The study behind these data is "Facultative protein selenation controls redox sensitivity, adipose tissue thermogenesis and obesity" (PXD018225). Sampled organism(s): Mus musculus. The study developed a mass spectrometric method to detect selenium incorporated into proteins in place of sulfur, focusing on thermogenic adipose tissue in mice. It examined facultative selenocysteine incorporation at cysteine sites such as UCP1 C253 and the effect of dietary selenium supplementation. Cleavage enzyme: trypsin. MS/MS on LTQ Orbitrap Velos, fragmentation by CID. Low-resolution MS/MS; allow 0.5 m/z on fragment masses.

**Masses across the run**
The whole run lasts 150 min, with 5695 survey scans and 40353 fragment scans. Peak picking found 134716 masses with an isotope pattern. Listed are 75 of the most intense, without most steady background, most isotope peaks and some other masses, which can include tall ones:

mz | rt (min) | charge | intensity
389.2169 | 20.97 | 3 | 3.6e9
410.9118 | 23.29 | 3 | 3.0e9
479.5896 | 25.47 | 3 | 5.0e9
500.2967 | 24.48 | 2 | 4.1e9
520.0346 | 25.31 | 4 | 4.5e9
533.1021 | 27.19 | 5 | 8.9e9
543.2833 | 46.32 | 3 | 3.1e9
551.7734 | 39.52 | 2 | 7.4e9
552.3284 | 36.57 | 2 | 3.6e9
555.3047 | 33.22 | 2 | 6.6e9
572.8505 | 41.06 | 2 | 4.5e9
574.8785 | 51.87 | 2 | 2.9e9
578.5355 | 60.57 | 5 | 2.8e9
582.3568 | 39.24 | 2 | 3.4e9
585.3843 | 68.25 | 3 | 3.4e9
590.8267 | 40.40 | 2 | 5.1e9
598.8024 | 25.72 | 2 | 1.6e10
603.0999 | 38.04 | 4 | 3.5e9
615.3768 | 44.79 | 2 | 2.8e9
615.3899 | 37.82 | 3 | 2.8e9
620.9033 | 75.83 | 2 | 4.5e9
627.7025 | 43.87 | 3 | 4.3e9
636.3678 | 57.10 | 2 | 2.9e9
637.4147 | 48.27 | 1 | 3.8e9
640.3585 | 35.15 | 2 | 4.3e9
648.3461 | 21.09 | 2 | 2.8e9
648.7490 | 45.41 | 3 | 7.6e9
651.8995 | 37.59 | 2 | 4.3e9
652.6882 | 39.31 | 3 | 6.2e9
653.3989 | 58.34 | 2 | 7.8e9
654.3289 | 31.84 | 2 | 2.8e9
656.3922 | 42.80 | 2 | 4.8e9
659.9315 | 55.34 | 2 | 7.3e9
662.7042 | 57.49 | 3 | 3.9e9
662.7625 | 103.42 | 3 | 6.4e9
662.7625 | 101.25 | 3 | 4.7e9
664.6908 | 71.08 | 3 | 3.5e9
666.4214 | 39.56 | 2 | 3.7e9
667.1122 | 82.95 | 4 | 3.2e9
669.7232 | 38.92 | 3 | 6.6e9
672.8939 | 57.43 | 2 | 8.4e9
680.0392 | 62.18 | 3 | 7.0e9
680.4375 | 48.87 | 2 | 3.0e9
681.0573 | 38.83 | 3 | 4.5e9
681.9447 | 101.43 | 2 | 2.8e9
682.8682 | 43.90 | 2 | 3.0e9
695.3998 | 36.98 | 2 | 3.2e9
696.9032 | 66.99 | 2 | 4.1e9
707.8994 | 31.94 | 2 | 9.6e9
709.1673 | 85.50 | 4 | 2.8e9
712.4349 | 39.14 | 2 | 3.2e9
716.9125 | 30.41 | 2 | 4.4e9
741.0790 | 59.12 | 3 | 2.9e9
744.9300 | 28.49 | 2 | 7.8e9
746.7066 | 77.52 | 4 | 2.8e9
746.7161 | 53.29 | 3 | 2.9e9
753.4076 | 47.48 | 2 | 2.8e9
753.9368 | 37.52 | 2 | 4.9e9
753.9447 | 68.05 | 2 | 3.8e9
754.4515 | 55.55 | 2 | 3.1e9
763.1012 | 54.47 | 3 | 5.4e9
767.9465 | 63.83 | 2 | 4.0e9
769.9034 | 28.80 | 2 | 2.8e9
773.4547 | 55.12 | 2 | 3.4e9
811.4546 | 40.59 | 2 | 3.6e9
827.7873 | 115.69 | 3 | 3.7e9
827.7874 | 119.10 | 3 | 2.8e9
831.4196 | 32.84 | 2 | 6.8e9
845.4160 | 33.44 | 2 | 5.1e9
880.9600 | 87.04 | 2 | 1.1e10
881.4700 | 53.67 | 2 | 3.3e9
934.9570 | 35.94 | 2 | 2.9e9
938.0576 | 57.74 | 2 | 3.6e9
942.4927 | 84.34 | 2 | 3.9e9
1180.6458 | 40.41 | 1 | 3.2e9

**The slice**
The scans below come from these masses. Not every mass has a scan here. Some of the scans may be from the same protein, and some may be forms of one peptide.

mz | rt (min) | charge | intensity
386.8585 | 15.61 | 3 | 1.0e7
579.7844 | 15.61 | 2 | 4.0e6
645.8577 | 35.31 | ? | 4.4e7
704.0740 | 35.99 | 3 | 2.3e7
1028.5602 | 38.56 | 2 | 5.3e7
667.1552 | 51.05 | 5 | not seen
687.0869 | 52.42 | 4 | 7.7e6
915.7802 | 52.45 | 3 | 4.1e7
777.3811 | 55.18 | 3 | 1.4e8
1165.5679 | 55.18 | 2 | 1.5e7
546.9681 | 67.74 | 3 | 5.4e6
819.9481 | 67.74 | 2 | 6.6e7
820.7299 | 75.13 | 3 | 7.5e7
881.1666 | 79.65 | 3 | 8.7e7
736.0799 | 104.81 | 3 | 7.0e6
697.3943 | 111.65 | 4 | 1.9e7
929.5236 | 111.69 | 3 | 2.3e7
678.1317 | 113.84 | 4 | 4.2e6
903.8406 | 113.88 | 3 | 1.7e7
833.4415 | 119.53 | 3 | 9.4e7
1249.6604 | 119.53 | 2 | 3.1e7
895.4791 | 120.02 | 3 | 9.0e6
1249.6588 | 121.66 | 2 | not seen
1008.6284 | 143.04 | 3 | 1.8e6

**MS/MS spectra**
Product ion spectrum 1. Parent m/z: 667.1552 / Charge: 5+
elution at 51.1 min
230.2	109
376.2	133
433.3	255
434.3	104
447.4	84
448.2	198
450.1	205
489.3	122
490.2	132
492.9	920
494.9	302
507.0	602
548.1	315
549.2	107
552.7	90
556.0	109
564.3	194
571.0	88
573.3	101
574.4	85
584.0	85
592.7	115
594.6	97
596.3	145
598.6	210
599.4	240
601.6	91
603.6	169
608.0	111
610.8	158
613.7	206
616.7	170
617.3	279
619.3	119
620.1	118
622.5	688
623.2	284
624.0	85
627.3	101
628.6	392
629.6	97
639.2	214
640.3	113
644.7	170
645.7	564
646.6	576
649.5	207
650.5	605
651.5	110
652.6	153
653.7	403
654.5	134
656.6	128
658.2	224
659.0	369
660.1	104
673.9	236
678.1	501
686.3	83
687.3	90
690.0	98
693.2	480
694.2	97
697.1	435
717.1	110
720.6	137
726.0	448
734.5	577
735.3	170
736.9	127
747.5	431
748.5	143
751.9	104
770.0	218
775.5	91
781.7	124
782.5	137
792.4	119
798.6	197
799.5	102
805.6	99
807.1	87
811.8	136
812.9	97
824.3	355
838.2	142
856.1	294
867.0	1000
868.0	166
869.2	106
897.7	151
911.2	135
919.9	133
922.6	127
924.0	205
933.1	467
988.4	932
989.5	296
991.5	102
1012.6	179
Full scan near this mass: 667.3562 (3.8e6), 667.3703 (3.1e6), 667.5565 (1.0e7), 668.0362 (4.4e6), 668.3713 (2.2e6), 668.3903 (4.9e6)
Candidate: [+229.1629]-K[+229.1629]TETVC[+125.0477]TFQDGALVQHQQWDGK[+229.1629]
Assignment confidence: confident, 99%
Competing matches: none
From: Fatty acid-binding protein 5 (Fabp5, Q05816)
Peak annotations:
- y1, 376.2
- y2, 433.3
- y2 13C, 434.3
- y3, 548.1
- y3 13C, 549.2
- y8++, 628.6
- y9++, 678.1
- y4, 734.5
- b8++, 747.5
- y11++, 770.0
- y12++, 798.6
- b17+++, 824.3
- y13++, 856.1
- b18+++, 867.0
- b11++, 897.7
- y14++, 919.9
- b12++, 933.1

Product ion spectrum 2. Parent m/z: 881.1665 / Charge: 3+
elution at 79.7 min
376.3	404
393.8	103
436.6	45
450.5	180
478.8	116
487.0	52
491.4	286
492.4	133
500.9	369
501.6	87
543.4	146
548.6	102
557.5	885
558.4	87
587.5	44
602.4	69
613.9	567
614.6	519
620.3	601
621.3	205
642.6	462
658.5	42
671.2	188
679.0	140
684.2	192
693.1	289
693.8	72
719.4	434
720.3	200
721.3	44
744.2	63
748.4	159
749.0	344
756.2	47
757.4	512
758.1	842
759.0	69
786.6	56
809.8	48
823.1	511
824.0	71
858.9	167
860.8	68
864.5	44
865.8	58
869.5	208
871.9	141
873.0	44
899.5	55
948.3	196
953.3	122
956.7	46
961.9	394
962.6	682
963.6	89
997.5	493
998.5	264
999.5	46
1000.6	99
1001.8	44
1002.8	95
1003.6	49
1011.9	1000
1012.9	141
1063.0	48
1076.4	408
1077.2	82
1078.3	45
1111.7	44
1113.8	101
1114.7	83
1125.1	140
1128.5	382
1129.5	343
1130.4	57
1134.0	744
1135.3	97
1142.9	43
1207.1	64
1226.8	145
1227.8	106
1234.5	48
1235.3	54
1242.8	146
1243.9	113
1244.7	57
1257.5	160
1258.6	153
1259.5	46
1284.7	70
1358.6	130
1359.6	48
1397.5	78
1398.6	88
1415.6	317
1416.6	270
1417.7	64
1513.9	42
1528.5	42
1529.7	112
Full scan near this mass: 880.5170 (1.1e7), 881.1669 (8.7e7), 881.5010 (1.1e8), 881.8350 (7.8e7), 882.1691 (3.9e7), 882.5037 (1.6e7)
Candidate: [+229.1629]-K[+229.1629]AQLTLLGTEMDYVEDK[+229.1629]
Assignment confidence: confident, 99%
Competing matches: none
From: Iron-sulfur cluster assembly 1 homolog, mitochondrial (Isca1, Q9D924)
Peak annotations:
- y1, 376.3
- b3++, 393.8
- b4++, 450.5
- y2, 491.4
- b5++, 500.9
- b6++, 557.5
- b1, 587.5
- y3-H2O, 602.4
- b7++, 613.9
- y3, 620.3
- y3 13C, 621.3
- b8++, 642.6
- b2, 658.5
- b9-H2O++, 684.2
- b9++, 693.1
- y4, 719.4
- y4 13C, 720.3
- b10++, 757.4
- b3, 786.6
- b11++, 823.1
- y5-H2O, 864.5
- b4, 899.5
- b13++, 961.9
- y6, 997.5
- y6 13C, 998.5
- b5, 1000.6
- b5 13C, 1001.8
- b14-H2O++, 1002.8
- b14++, 1011.9
- b15++, 1076.4
- b6, 1113.8
- b6 13C, 1114.7
- y7, 1128.5
- y7 13C, 1129.5
- b16++, 1134.0
- b7, 1226.8
- b7 13C, 1227.8
- y8, 1257.5
- y8 13C, 1258.6
- y9, 1358.6
- y9 13C, 1359.6
- y10-NH3, 1398.6
- y10, 1415.6
- y10 13C, 1416.6
- b10, 1513.9
- y11, 1528.5

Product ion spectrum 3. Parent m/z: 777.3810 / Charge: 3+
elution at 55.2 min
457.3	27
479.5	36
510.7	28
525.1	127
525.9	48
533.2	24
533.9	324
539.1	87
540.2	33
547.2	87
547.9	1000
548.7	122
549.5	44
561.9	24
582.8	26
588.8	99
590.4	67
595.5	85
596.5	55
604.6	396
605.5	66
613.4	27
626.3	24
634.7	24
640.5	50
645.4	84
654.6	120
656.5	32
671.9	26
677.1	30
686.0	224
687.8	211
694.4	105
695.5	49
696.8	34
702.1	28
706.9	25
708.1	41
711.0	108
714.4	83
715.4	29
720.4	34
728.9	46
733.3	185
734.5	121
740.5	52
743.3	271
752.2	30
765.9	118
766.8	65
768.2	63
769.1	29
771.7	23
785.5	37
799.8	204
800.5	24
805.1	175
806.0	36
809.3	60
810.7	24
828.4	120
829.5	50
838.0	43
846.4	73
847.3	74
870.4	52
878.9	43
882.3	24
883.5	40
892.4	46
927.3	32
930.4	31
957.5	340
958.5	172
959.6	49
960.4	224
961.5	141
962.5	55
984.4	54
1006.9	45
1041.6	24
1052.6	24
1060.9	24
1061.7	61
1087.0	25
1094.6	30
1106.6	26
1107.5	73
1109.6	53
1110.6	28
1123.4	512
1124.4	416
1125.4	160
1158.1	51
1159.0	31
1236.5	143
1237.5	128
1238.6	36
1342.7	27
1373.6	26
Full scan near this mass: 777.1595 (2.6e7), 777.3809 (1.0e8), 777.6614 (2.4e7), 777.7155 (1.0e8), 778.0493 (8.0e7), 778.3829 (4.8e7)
Candidate: [+229.1629]-LNQENEHIYNLWC[+125.0477]SGR
Assignment confidence: confident, 99%
Competing matches: none
From: PAT complex subunit CCDC47 (Ccdc47, Q9D024)
Peak annotations:
- b2, 457.3
- y4, 547.2
- b7++, 547.9
- b8-H2O++, 595.5
- b8++, 604.6
- b9++, 686.0
- y10++, 687.8
- b4, 714.4
- b4 13C, 715.4
- y5, 733.3
- b11++ or y12-H2O++, 799.8
- b5, 828.4
- b5 13C, 829.5
- y6, 846.4
- b12++, 892.4
- b6, 957.5
- b6 13C, 958.5
- y7, 960.4
- y7 13C, 961.5
- b7, 1094.6
- y8, 1123.4
- y8 13C, 1124.4
- y9, 1236.5
- y9 13C, 1237.5
- y10, 1373.6

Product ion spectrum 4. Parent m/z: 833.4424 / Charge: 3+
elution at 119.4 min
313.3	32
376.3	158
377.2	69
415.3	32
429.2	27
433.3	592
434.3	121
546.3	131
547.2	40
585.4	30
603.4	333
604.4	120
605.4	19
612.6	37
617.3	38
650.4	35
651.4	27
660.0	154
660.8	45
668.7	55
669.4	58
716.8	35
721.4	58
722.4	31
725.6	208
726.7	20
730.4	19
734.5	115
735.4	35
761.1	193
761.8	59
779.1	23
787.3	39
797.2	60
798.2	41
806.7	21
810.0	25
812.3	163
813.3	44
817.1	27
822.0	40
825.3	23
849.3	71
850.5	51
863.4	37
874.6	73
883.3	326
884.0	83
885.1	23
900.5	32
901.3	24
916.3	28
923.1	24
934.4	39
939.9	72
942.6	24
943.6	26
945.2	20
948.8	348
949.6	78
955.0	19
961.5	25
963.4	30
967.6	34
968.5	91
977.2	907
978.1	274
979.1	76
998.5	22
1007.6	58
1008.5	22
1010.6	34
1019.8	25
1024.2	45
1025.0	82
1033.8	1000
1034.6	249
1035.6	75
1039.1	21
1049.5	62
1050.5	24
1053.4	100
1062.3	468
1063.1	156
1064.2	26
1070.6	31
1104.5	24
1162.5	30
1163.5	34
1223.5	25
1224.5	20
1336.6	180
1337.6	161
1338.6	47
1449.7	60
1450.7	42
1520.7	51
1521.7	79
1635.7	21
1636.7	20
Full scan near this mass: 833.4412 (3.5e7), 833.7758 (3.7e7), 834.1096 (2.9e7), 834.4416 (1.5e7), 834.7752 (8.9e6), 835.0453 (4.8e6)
Candidate: [+229.1629]-FSWAQGTDTILADEMGLGK[+229.1629]
Assignment confidence: confident, 99%
Competing matches: none
From: Chromodomain-helicase-DNA-binding protein 4 (Chd4, Q6PDQ2) (or a close relative)
Peak annotations:
- y1, 376.3
- y2-H2O, 415.3
- y2, 433.3
- y2 13C, 434.3
- y3, 546.3
- y3 13C, 547.2
- y4-H2O, 585.4
- y4, 603.4
- y4 13C, 604.4
- b3, 650.4
- b10-H2O++, 660.0
- b4, 721.4
- b4 13C, 722.4
- b11++, 725.6
- y5, 734.5
- y5 13C, 735.4
- b12++, 761.1
- b14++, 883.3
- b15++, 948.8
- y7-NH3, 961.5
- b16++, 977.2
- b7, 1007.6
- b7 13C, 1008.5
- b17++, 1033.8
- y8, 1049.5
- y8 13C, 1050.5
- b18++, 1062.3
- b8-H2O, 1104.5
- b9, 1223.5
- b9 13C, 1224.5
- b10, 1336.6
- b10 13C, 1337.6
- b11, 1449.7
- b11 13C, 1450.7

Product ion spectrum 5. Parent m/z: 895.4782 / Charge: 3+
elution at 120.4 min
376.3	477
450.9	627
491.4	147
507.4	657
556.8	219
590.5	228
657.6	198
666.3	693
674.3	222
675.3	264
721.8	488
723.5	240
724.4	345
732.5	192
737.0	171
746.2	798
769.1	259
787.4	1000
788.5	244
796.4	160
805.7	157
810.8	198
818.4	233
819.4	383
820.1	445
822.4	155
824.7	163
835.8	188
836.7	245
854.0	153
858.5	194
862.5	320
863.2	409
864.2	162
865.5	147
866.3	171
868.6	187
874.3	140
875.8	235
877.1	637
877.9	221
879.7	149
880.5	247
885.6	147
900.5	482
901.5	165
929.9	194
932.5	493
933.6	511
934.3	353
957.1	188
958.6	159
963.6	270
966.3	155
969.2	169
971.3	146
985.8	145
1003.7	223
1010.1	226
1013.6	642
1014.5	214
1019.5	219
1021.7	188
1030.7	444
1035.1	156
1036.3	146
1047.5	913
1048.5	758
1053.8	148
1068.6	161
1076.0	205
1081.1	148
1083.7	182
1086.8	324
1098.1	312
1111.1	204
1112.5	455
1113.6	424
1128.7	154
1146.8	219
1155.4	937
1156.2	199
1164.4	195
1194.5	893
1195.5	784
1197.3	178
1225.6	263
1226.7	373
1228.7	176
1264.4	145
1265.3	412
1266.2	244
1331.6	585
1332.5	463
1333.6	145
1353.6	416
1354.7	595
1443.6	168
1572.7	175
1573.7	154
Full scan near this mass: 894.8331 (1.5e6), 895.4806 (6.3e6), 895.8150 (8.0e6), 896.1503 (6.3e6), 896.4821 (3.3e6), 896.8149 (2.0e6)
Candidate: [+229.1629]-SNNEIILVLQHFDNC[+125.0477]VDK[+229.1629]
Assignment confidence: confident, 99%
Competing matches: none
From: Spermatogenesis-associated serine-rich protein 2 (Spats2, Q8K1N4)
Peak annotations:
- y1, 376.3
- y2, 491.4
- y3, 590.5
- y8++, 666.3
- b4, 674.3
- b11-H2O++, 737.0
- b11++, 746.2
- b5, 787.4
- b5 13C, 788.5
- y4, 818.4
- b12++, 819.4
- y11++, 836.7
- b13++, 877.1
- b6, 900.5
- b6 13C, 901.5
- y5, 932.5
- b7, 1013.6
- b7 13C, 1014.5
- y6, 1047.5
- y6 13C, 1048.5
- b8, 1112.5
- b17++, 1155.4
- y7, 1194.5
- y7 13C, 1195.5
- y8, 1331.6
- y8 13C, 1332.5
- b10, 1353.6
- y10, 1572.7
- y10 13C, 1573.7

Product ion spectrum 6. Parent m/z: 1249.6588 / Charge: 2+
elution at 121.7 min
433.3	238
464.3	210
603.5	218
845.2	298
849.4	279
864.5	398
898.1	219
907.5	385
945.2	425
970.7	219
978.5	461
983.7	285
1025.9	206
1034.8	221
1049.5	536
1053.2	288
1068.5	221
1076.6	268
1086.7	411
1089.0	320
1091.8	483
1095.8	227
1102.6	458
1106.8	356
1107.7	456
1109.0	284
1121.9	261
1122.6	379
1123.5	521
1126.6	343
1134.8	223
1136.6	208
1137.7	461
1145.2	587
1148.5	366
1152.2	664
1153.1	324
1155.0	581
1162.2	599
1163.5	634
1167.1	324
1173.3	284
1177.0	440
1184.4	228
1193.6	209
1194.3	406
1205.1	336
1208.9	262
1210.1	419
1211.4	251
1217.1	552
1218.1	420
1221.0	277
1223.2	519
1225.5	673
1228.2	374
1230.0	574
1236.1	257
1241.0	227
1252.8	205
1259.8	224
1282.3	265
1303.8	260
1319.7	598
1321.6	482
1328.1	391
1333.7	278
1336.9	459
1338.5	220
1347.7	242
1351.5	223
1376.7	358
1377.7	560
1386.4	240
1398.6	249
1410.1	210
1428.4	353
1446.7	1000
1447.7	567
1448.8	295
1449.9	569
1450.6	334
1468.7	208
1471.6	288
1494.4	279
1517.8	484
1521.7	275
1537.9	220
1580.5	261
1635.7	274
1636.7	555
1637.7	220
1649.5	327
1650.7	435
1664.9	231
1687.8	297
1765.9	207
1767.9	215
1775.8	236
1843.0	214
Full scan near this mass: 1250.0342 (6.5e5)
Same neutral mass as scan 4, at another charge, but 2 min later. Shared peaks include scan 4's b11, y2, y4 and y8.
Candidate: [+229.1629]-FSWAQGTDTILADEMGLGK[+229.1629]
Assignment confidence: confident, 99%
Competing matches: none
From: Chromodomain-helicase-DNA-binding protein 4 (Chd4, Q6PDQ2) (or a close relative)
Peak annotations:
- y2, 433.3
- b2, 464.3
- y4, 603.5
- b5, 849.4
- y7, 978.5
- y8, 1049.5
- b8, 1122.6
- y11, 1376.7
- b11, 1449.9
- b13, 1635.7

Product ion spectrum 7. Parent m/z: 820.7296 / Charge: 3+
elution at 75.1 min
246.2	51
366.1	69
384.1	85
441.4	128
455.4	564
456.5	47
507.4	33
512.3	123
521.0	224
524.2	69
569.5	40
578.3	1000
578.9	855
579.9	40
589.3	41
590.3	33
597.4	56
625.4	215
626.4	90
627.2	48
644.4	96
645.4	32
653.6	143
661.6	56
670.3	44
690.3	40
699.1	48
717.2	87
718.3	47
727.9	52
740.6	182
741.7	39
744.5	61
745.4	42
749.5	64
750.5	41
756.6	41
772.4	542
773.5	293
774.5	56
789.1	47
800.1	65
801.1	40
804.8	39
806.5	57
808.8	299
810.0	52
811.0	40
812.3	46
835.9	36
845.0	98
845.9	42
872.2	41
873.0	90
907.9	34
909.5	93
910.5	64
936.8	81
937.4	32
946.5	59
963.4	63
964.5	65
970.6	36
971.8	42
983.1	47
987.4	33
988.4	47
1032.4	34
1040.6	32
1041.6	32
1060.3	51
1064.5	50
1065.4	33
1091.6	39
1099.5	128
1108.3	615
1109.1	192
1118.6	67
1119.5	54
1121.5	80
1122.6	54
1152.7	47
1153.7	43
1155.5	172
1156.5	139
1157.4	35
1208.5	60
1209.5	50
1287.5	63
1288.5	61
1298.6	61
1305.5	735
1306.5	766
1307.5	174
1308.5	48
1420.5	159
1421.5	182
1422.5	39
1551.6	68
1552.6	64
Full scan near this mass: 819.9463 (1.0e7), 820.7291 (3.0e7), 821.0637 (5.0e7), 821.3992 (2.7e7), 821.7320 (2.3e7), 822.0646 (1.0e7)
Candidate: [+229.1629]-GPQLFHMDPSGTFVQC[+125.0477]DAR
Assignment confidence: confident, 99%
Competing matches: none
From: Proteasome subunit alpha type-5 (Psma5, Q9Z2U1)
Peak annotations:
- y2, 246.2
- b2, 384.1
- b6++, 455.4
- b3, 512.3
- b7++, 521.0
- b8++, 578.3
- y4, 589.3
- b4, 625.4
- b4 13C, 626.4
- y11-H2O++ or y16-H2O+++, 644.4
- y11++, 653.6
- b10++, 670.3
- y5, 717.2
- y5 13C, 718.3
- b12-H2O++, 740.6
- b12++, 749.5
- b5, 772.4
- b5 13C, 773.5
- y14++, 845.0
- b6, 909.5
- b6 13C, 910.5
- b15++, 936.8
- y7, 963.4
- b7, 1040.6
- y8, 1064.5
- y8 13C, 1065.4
- b17-NH3++ or b17-H2O++, 1099.5
- b17++, 1108.3
- y9, 1121.5
- y9 13C, 1122.6
- b8, 1155.5
- b8 13C, 1156.5
- y10, 1208.5
- y10 13C, 1209.5
- y11, 1305.5
- y12, 1420.5
- y13, 1551.6
- y13 13C, 1552.6

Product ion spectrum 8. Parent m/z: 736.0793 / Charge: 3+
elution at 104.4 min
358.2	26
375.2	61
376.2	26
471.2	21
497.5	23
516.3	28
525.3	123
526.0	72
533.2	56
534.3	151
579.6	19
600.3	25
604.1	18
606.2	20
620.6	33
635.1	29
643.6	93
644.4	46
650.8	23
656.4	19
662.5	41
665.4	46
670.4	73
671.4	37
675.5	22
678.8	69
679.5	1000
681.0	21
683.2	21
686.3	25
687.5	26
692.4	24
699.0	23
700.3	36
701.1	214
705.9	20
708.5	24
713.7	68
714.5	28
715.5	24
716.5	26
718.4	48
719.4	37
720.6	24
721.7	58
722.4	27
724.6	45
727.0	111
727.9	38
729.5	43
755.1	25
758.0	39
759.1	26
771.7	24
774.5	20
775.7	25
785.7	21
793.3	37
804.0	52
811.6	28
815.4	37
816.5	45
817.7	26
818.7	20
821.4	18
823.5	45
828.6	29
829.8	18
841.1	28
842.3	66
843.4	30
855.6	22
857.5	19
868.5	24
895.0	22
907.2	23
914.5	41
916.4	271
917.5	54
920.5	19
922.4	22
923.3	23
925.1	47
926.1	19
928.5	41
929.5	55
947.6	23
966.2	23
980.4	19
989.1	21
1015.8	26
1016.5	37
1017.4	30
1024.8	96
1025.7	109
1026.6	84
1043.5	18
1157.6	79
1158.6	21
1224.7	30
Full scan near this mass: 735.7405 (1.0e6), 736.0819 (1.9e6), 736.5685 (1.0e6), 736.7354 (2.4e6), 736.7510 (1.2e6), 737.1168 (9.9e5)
Candidate: [+229.1629]-QLEELLSDMK[+229.1629]ADVTR
Assignment confidence: confident, 99%
Competing matches: none
From: Chromodomain-helicase-DNA-binding protein 4 (Chd4, Q6PDQ2) (or a close relative)
Peak annotations:
- y3, 375.2
- b2, 471.2
- y7++, 525.3
- b3, 600.3
- b5, 842.3
- b5 13C, 843.4
- b8, 1157.6
- b8 13C, 1158.6

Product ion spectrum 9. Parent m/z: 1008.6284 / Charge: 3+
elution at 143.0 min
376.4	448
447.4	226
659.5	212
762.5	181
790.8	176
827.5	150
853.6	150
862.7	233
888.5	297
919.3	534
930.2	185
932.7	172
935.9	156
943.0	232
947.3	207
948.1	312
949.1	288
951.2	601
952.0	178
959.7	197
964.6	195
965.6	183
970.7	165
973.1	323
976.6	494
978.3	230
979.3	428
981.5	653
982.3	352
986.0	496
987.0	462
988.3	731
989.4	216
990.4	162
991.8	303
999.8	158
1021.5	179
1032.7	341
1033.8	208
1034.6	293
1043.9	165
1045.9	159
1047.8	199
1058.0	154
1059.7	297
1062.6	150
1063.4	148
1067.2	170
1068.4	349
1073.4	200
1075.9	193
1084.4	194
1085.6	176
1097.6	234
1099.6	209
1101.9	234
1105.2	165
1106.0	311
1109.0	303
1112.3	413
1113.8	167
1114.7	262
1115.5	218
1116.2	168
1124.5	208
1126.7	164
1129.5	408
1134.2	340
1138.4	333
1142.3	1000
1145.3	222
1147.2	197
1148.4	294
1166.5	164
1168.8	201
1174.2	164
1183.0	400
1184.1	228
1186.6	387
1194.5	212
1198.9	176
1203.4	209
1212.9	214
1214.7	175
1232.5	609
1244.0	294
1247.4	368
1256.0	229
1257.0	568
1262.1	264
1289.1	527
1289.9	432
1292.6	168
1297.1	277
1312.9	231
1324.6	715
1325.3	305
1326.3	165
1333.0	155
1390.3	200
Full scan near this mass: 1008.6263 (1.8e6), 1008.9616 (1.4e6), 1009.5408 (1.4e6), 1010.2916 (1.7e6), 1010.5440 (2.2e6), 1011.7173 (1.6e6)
Candidate: none found

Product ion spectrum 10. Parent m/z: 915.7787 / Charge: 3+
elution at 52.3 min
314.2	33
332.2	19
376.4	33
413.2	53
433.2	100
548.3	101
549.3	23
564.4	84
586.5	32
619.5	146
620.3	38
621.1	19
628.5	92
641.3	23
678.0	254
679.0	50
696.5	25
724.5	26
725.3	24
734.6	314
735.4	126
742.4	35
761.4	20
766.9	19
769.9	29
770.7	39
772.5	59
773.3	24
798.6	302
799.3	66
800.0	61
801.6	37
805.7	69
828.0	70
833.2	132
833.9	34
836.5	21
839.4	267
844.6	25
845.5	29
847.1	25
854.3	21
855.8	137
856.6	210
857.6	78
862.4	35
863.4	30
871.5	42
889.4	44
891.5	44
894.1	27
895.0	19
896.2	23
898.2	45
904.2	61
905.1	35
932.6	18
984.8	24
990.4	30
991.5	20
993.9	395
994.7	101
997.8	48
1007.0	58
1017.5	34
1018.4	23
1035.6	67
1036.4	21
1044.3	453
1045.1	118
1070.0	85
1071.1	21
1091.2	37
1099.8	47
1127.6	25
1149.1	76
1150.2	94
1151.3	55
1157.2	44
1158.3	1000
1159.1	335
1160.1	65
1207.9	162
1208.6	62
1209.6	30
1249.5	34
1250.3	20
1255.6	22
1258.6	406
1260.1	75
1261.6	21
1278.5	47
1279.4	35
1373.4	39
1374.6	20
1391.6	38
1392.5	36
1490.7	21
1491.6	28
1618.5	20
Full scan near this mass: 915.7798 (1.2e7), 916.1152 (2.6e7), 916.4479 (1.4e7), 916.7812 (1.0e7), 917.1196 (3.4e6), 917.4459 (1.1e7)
Against scan 1, the neutral mass is about 586.43 Da lighter. Shared peaks include that scan's y1, y2, y3, y8++, y9++, y12++ and y13++.
Candidate: TETVC[+125.0477]TFQDGALVQHQQWDGK[+229.1629]
Assignment confidence: confident, 99%
Competing matches: none
From: Fatty acid-binding protein 5 (Fabp5, Q05816)
Peak annotations:
- b3-H2O, 314.2
- b3, 332.2
- y1, 376.4
- y2, 433.2
- y3, 548.3
- y3 13C, 549.3
- y7++, 564.4
- y8++, 628.5
- b5-H2O, 641.3
- y9++, 678.0
- y4 or y10++, 734.6
- b6-H2O, 742.4
- y12++, 798.6
- y19-H2O+++, 833.2
- y19+++, 839.4
- y13++, 855.8
- y5, 862.4
- b7-H2O, 889.4
- y15++, 993.9
- b8-H2O, 1017.5
- y16++, 1044.3
- y7, 1127.6
- b19++, 1157.2
- y17++, 1158.3
- y18++, 1207.9
- y8, 1255.6
- y19++, 1258.6
- b11, 1278.5
- b11 13C, 1279.4
- b12, 1391.6
- b12 13C, 1392.5
- b13, 1490.7

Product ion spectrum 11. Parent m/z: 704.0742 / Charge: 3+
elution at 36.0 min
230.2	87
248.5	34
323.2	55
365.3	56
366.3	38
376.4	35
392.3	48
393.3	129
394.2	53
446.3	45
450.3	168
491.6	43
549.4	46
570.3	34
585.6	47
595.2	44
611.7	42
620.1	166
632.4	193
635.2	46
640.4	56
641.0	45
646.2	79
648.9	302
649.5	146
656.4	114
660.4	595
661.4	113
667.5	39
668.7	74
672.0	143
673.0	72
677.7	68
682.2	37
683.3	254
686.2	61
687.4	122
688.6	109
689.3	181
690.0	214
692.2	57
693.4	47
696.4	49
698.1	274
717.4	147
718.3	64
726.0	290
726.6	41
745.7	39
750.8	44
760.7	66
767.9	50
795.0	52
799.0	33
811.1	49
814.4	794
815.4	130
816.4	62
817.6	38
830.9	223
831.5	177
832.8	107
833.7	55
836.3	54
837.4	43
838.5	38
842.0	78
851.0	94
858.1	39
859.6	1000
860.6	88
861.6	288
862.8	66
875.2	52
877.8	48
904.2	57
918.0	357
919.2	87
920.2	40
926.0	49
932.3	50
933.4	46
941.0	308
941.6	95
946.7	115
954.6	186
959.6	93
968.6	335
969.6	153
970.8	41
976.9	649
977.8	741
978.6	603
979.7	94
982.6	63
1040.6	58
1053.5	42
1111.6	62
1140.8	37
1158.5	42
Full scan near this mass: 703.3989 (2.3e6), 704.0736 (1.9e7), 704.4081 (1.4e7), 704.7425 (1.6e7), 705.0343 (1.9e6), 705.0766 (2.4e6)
Candidate: [+229.1629]-YGPLPGPAASRPATVGLTR
Assignment confidence: confident, 99%
Competing matches: none
From: Protein transport protein Sec16A (Sec16a, E9QAT4)
Peak annotations:
- a1, 365.3
- b1, 393.3
- y4, 446.3
- b2, 450.3
- y13++ or b11++, 648.9
- b4, 660.4
- b4 13C, 661.4
- prec-H2O+++, 698.1
- y7, 717.4
- y7 13C, 718.3
- y15++, 726.0
- y8 or b6, 814.4
- y17++, 830.9
- b15++, 832.8
- y18++, 859.6
- b16++, 861.6
- b17++, 918.0
- b18-H2O++, 959.6
- b18++, 968.6
- b8, 982.6
- b9, 1053.5

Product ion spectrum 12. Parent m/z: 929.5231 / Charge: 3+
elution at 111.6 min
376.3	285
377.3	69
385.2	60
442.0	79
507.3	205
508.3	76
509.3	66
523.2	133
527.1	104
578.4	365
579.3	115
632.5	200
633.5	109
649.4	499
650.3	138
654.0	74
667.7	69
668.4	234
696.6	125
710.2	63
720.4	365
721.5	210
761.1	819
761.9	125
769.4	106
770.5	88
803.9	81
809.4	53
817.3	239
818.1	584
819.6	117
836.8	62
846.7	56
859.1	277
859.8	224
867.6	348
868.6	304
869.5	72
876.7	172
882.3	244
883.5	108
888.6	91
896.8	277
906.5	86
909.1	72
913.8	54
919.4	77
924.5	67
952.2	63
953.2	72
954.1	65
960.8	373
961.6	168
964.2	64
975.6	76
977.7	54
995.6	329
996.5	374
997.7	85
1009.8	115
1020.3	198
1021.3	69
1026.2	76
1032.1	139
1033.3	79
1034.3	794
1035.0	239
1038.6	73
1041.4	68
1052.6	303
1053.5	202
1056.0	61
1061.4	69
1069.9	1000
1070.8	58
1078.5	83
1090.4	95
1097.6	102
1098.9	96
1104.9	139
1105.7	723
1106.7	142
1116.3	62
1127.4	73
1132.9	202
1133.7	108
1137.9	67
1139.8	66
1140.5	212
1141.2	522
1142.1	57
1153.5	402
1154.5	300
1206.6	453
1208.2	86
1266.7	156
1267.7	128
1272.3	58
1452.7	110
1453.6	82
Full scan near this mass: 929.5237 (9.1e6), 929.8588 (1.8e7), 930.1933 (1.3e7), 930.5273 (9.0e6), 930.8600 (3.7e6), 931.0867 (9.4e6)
Candidate: [+229.1629]-VVGFHLLGPNAGEITQGFAAAMK[+229.1629]
Assignment confidence: confident, 99%
Competing matches: none
From: Thioredoxin reductase 3 (Txnrd3, Q99MD6)
Peak annotations:
- y1, 376.3
- y1 13C, 377.3
- b5++, 385.2
- y2, 507.3
- y2 13C, 508.3
- b8++ or y8++, 527.1
- y3, 578.4
- y3 13C, 579.3
- b4 or b10++, 632.5
- y4, 649.4
- y4 13C, 650.3
- b11++, 668.4
- b12++, 696.6
- y5, 720.4
- y5 13C, 721.5
- b13++, 761.1
- b5, 769.4
- y14++, 819.6
- b15-H2O++ or y15-H2O++, 859.1
- y6, 867.6
- b6, 882.3
- b6 13C, 883.5
- y16++, 896.8
- y7-H2O, 906.5
- y7, 924.5
- y17++, 953.2
- b17++, 960.8
- b7-H2O, 977.7
- b7, 995.6
- y18++, 1009.8
- b18++, 1034.3
- y8 or b8, 1052.6
- b19++, 1069.9
- y19++, 1078.5
- b20++, 1104.9
- b21++, 1140.5
- y9, 1153.5
- y9 13C, 1154.5
- b22++, 1206.6
- y10, 1266.7
- y10 13C, 1267.7
- y12, 1452.7
- y12 13C, 1453.6

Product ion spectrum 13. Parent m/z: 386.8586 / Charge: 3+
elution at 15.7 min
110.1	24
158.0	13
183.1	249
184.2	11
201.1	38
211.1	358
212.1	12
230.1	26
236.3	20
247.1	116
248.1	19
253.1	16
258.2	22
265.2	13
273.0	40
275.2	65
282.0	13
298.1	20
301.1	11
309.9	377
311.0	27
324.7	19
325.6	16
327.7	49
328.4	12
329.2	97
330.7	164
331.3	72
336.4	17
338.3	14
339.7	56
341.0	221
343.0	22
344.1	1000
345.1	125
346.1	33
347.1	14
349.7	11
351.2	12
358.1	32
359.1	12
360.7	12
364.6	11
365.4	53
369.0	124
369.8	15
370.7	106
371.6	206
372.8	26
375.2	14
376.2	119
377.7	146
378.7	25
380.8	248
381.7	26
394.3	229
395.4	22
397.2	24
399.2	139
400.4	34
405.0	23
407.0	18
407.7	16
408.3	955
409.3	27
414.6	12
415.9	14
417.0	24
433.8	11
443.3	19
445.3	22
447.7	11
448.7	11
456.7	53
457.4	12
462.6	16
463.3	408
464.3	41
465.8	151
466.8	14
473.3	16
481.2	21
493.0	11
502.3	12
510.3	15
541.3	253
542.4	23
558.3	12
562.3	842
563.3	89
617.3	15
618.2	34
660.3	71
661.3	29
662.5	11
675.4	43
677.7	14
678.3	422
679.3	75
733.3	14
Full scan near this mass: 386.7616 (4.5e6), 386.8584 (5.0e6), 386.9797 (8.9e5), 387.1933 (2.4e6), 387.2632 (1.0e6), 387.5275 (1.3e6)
Candidate: [+229.1629]-VPDHHPC[+125.0477]
Assignment confidence: confident, 99%
Competing matches: none
From: T-complex protein 1 subunit beta (Cct2, P80314)
Peak annotations:
- immonium H, 110.1
- y1, 247.1
- y4++, 309.9
- b1, 329.2
- b4-H2O++, 330.7
- b4++, 339.7
- y2, 344.1
- prec-H2O+++, 380.8
- b5-H2O++, 399.2
- b5++ or b2-H2O, 408.3
- b6++, 456.7
- y3, 481.2
- b3, 541.3
- b3 13C, 542.4
- y4, 618.2
- b4-H2O, 660.3
- b4-H2O 13C, 661.3
- b4, 678.3
- b4 13C, 679.3

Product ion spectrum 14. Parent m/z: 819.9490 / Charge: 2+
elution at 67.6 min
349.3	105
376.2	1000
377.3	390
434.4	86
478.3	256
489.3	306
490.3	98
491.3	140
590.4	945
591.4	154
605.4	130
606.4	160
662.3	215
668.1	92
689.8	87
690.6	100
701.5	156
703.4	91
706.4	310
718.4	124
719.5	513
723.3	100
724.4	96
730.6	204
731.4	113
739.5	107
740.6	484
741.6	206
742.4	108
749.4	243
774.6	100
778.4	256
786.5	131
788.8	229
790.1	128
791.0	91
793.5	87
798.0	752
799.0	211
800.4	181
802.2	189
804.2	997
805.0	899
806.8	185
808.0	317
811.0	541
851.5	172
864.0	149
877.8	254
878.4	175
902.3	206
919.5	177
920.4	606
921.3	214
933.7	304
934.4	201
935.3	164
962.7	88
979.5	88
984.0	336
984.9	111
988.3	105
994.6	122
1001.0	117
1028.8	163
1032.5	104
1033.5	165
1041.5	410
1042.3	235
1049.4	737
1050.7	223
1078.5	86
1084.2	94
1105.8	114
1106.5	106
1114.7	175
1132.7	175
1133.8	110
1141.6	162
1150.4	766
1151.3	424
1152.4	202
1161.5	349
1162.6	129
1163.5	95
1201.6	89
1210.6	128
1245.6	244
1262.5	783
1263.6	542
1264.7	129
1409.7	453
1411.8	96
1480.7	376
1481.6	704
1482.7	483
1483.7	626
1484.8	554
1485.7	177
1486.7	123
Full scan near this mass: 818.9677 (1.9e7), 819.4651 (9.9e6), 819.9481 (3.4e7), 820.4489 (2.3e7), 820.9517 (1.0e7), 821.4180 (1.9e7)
Candidate: [+229.1629]-FTC[+125.0477]DVETLK[+229.1629]
Assignment confidence: confident, 99%
Competing matches: none
From: Spermatogenesis-associated serine-rich protein 2 (Spats2, Q8K1N4)
Peak annotations:
- a1, 349.3
- y1, 376.2
- b2, 478.3
- y2, 489.3
- y2 13C, 490.3
- y3, 590.4
- y3 13C, 591.4
- b3, 706.4
- y4, 719.5
- y5-H2O, 800.4
- prec-H2O++, 811.0
- b5-H2O, 902.3
- b5, 920.4
- b5 13C, 921.3
- y6, 933.7
- b6, 1049.4
- b7, 1150.4
- b7 13C, 1151.3
- y7, 1161.5
- y7 13C, 1162.6
- b8-H2O or y8-NH3, 1245.6
- y8, 1262.5

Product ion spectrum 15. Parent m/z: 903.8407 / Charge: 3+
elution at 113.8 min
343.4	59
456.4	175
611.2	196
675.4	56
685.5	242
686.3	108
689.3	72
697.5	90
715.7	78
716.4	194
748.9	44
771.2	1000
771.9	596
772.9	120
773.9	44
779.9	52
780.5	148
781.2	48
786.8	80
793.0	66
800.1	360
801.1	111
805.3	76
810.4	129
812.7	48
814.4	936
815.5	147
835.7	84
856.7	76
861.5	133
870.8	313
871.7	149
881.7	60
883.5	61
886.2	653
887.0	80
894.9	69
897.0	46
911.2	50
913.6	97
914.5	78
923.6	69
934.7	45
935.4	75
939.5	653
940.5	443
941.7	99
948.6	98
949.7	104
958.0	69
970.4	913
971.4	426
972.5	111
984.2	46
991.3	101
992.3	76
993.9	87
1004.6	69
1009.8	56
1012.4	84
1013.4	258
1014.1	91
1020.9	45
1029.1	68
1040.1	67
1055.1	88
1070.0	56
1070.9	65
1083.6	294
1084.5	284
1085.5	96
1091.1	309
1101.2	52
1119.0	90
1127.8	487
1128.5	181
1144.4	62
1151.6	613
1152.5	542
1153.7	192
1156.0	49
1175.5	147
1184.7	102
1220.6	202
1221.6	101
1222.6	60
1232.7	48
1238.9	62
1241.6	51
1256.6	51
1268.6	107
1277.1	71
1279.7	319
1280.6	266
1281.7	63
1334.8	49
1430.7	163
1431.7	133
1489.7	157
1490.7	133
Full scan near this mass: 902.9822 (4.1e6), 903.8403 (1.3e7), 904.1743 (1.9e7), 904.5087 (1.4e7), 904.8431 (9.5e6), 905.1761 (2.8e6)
Candidate: [+229.1629]-LLPSGLEPDQPLHLGVEGGPLWR
Assignment confidence: confident, 99%
Competing matches: none
From: Centrosomal protein of 68 kDa (Cep68, Q8C0D9)
Peak annotations:
- b2, 456.4
- y11++ or y5-NH3, 611.2
- y6, 685.5
- y6 13C, 686.3
- b5, 697.5
- y13++, 716.4
- y14++, 779.9
- b6, 810.4
- y7, 814.4
- y7 13C, 815.5
- b14-H2O++, 861.5
- b14++, 870.8
- y16++, 886.2
- y8, 913.6
- b7, 939.5
- b7 13C, 940.5
- b16++, 948.6
- y9, 970.4
- y9 13C, 971.4
- b17++, 1013.4
- y10, 1083.6
- y21++, 1127.8
- b9, 1151.6
- b9 13C, 1152.5
- y11, 1220.6
- y11 13C, 1221.6
- b22++, 1268.6
- b10, 1279.7
- b10 13C, 1280.6
- y13, 1430.7
- y13 13C, 1431.7
- b12, 1489.7
- b12 13C, 1490.7

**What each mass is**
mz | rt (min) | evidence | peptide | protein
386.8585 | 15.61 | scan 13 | [+229.1629]-VPDHHPC[+125.0477] | Cct2
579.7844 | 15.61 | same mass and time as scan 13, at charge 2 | [+229.1629]-VPDHHPC[+125.0477] | Cct2
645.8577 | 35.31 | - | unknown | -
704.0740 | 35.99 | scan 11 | [+229.1629]-YGPLPGPAASRPATVGLTR | Sec16a
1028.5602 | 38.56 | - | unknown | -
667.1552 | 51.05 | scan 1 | [+229.1629]-K[+229.1629]TETVC[+125.0477]TFQDGALVQHQQWDGK[+229.1629] | Fabp5
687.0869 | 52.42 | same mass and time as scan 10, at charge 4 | TETVC[+125.0477]TFQDGALVQHQQWDGK[+229.1629] | Fabp5
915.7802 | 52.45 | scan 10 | TETVC[+125.0477]TFQDGALVQHQQWDGK[+229.1629] | Fabp5
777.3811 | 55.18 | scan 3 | [+229.1629]-LNQENEHIYNLWC[+125.0477]SGR | Ccdc47
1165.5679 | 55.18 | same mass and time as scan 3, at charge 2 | [+229.1629]-LNQENEHIYNLWC[+125.0477]SGR | Ccdc47
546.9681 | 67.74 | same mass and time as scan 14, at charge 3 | [+229.1629]-FTC[+125.0477]DVETLK[+229.1629] | Spats2
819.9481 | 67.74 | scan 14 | [+229.1629]-FTC[+125.0477]DVETLK[+229.1629] | Spats2
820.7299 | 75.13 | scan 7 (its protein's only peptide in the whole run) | [+229.1629]-GPQLFHMDPSGTFVQC[+125.0477]DAR | Psma5 (rests on one peptide)
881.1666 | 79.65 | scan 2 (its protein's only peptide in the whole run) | [+229.1629]-K[+229.1629]AQLTLLGTEMDYVEDK[+229.1629] | Isca1 (rests on one peptide)
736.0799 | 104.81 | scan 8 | [+229.1629]-QLEELLSDMK[+229.1629]ADVTR | Chd4 (or a close relative)
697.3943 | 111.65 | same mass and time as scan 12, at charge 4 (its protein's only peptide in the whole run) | [+229.1629]-VVGFHLLGPNAGEITQGFAAAMK[+229.1629] | Txnrd3 (rests on one peptide)
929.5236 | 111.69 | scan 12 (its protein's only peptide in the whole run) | [+229.1629]-VVGFHLLGPNAGEITQGFAAAMK[+229.1629] | Txnrd3 (rests on one peptide)
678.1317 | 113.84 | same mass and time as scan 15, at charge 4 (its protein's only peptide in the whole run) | [+229.1629]-LLPSGLEPDQPLHLGVEGGPLWR | Cep68 (rests on one peptide)
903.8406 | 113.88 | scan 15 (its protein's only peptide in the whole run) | [+229.1629]-LLPSGLEPDQPLHLGVEGGPLWR | Cep68 (rests on one peptide)
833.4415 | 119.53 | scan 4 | [+229.1629]-FSWAQGTDTILADEMGLGK[+229.1629] | Chd4 (or a close relative)
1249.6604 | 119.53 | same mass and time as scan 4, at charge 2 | [+229.1629]-FSWAQGTDTILADEMGLGK[+229.1629] | Chd4 (or a close relative)
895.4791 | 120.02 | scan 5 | [+229.1629]-SNNEIILVLQHFDNC[+125.0477]VDK[+229.1629] | Spats2
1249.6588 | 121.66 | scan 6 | [+229.1629]-FSWAQGTDTILADEMGLGK[+229.1629] | Chd4 (or a close relative)
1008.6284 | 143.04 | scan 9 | unknown | -

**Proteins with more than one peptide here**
- Scans 1 and 10: 2 peptides of Fatty acid-binding protein 5 (Fabp5, Q05816). These scans cover residues 82-103 of its 135 residues.
- Scans 4, 6 and 8: 2 peptides of Chromodomain-helicase-DNA-binding protein 4 (Chd4, Q6PDQ2). These scans cover residues 732-750 and 1859-1873 of its 1915 residues. Each could also come from a close relative.
- Scans 5 and 14: 2 peptides of Spermatogenesis-associated serine-rich protein 2 (Spats2, Q8K1N4). These scans cover residues 47-64 and 354-362 of its 545 residues.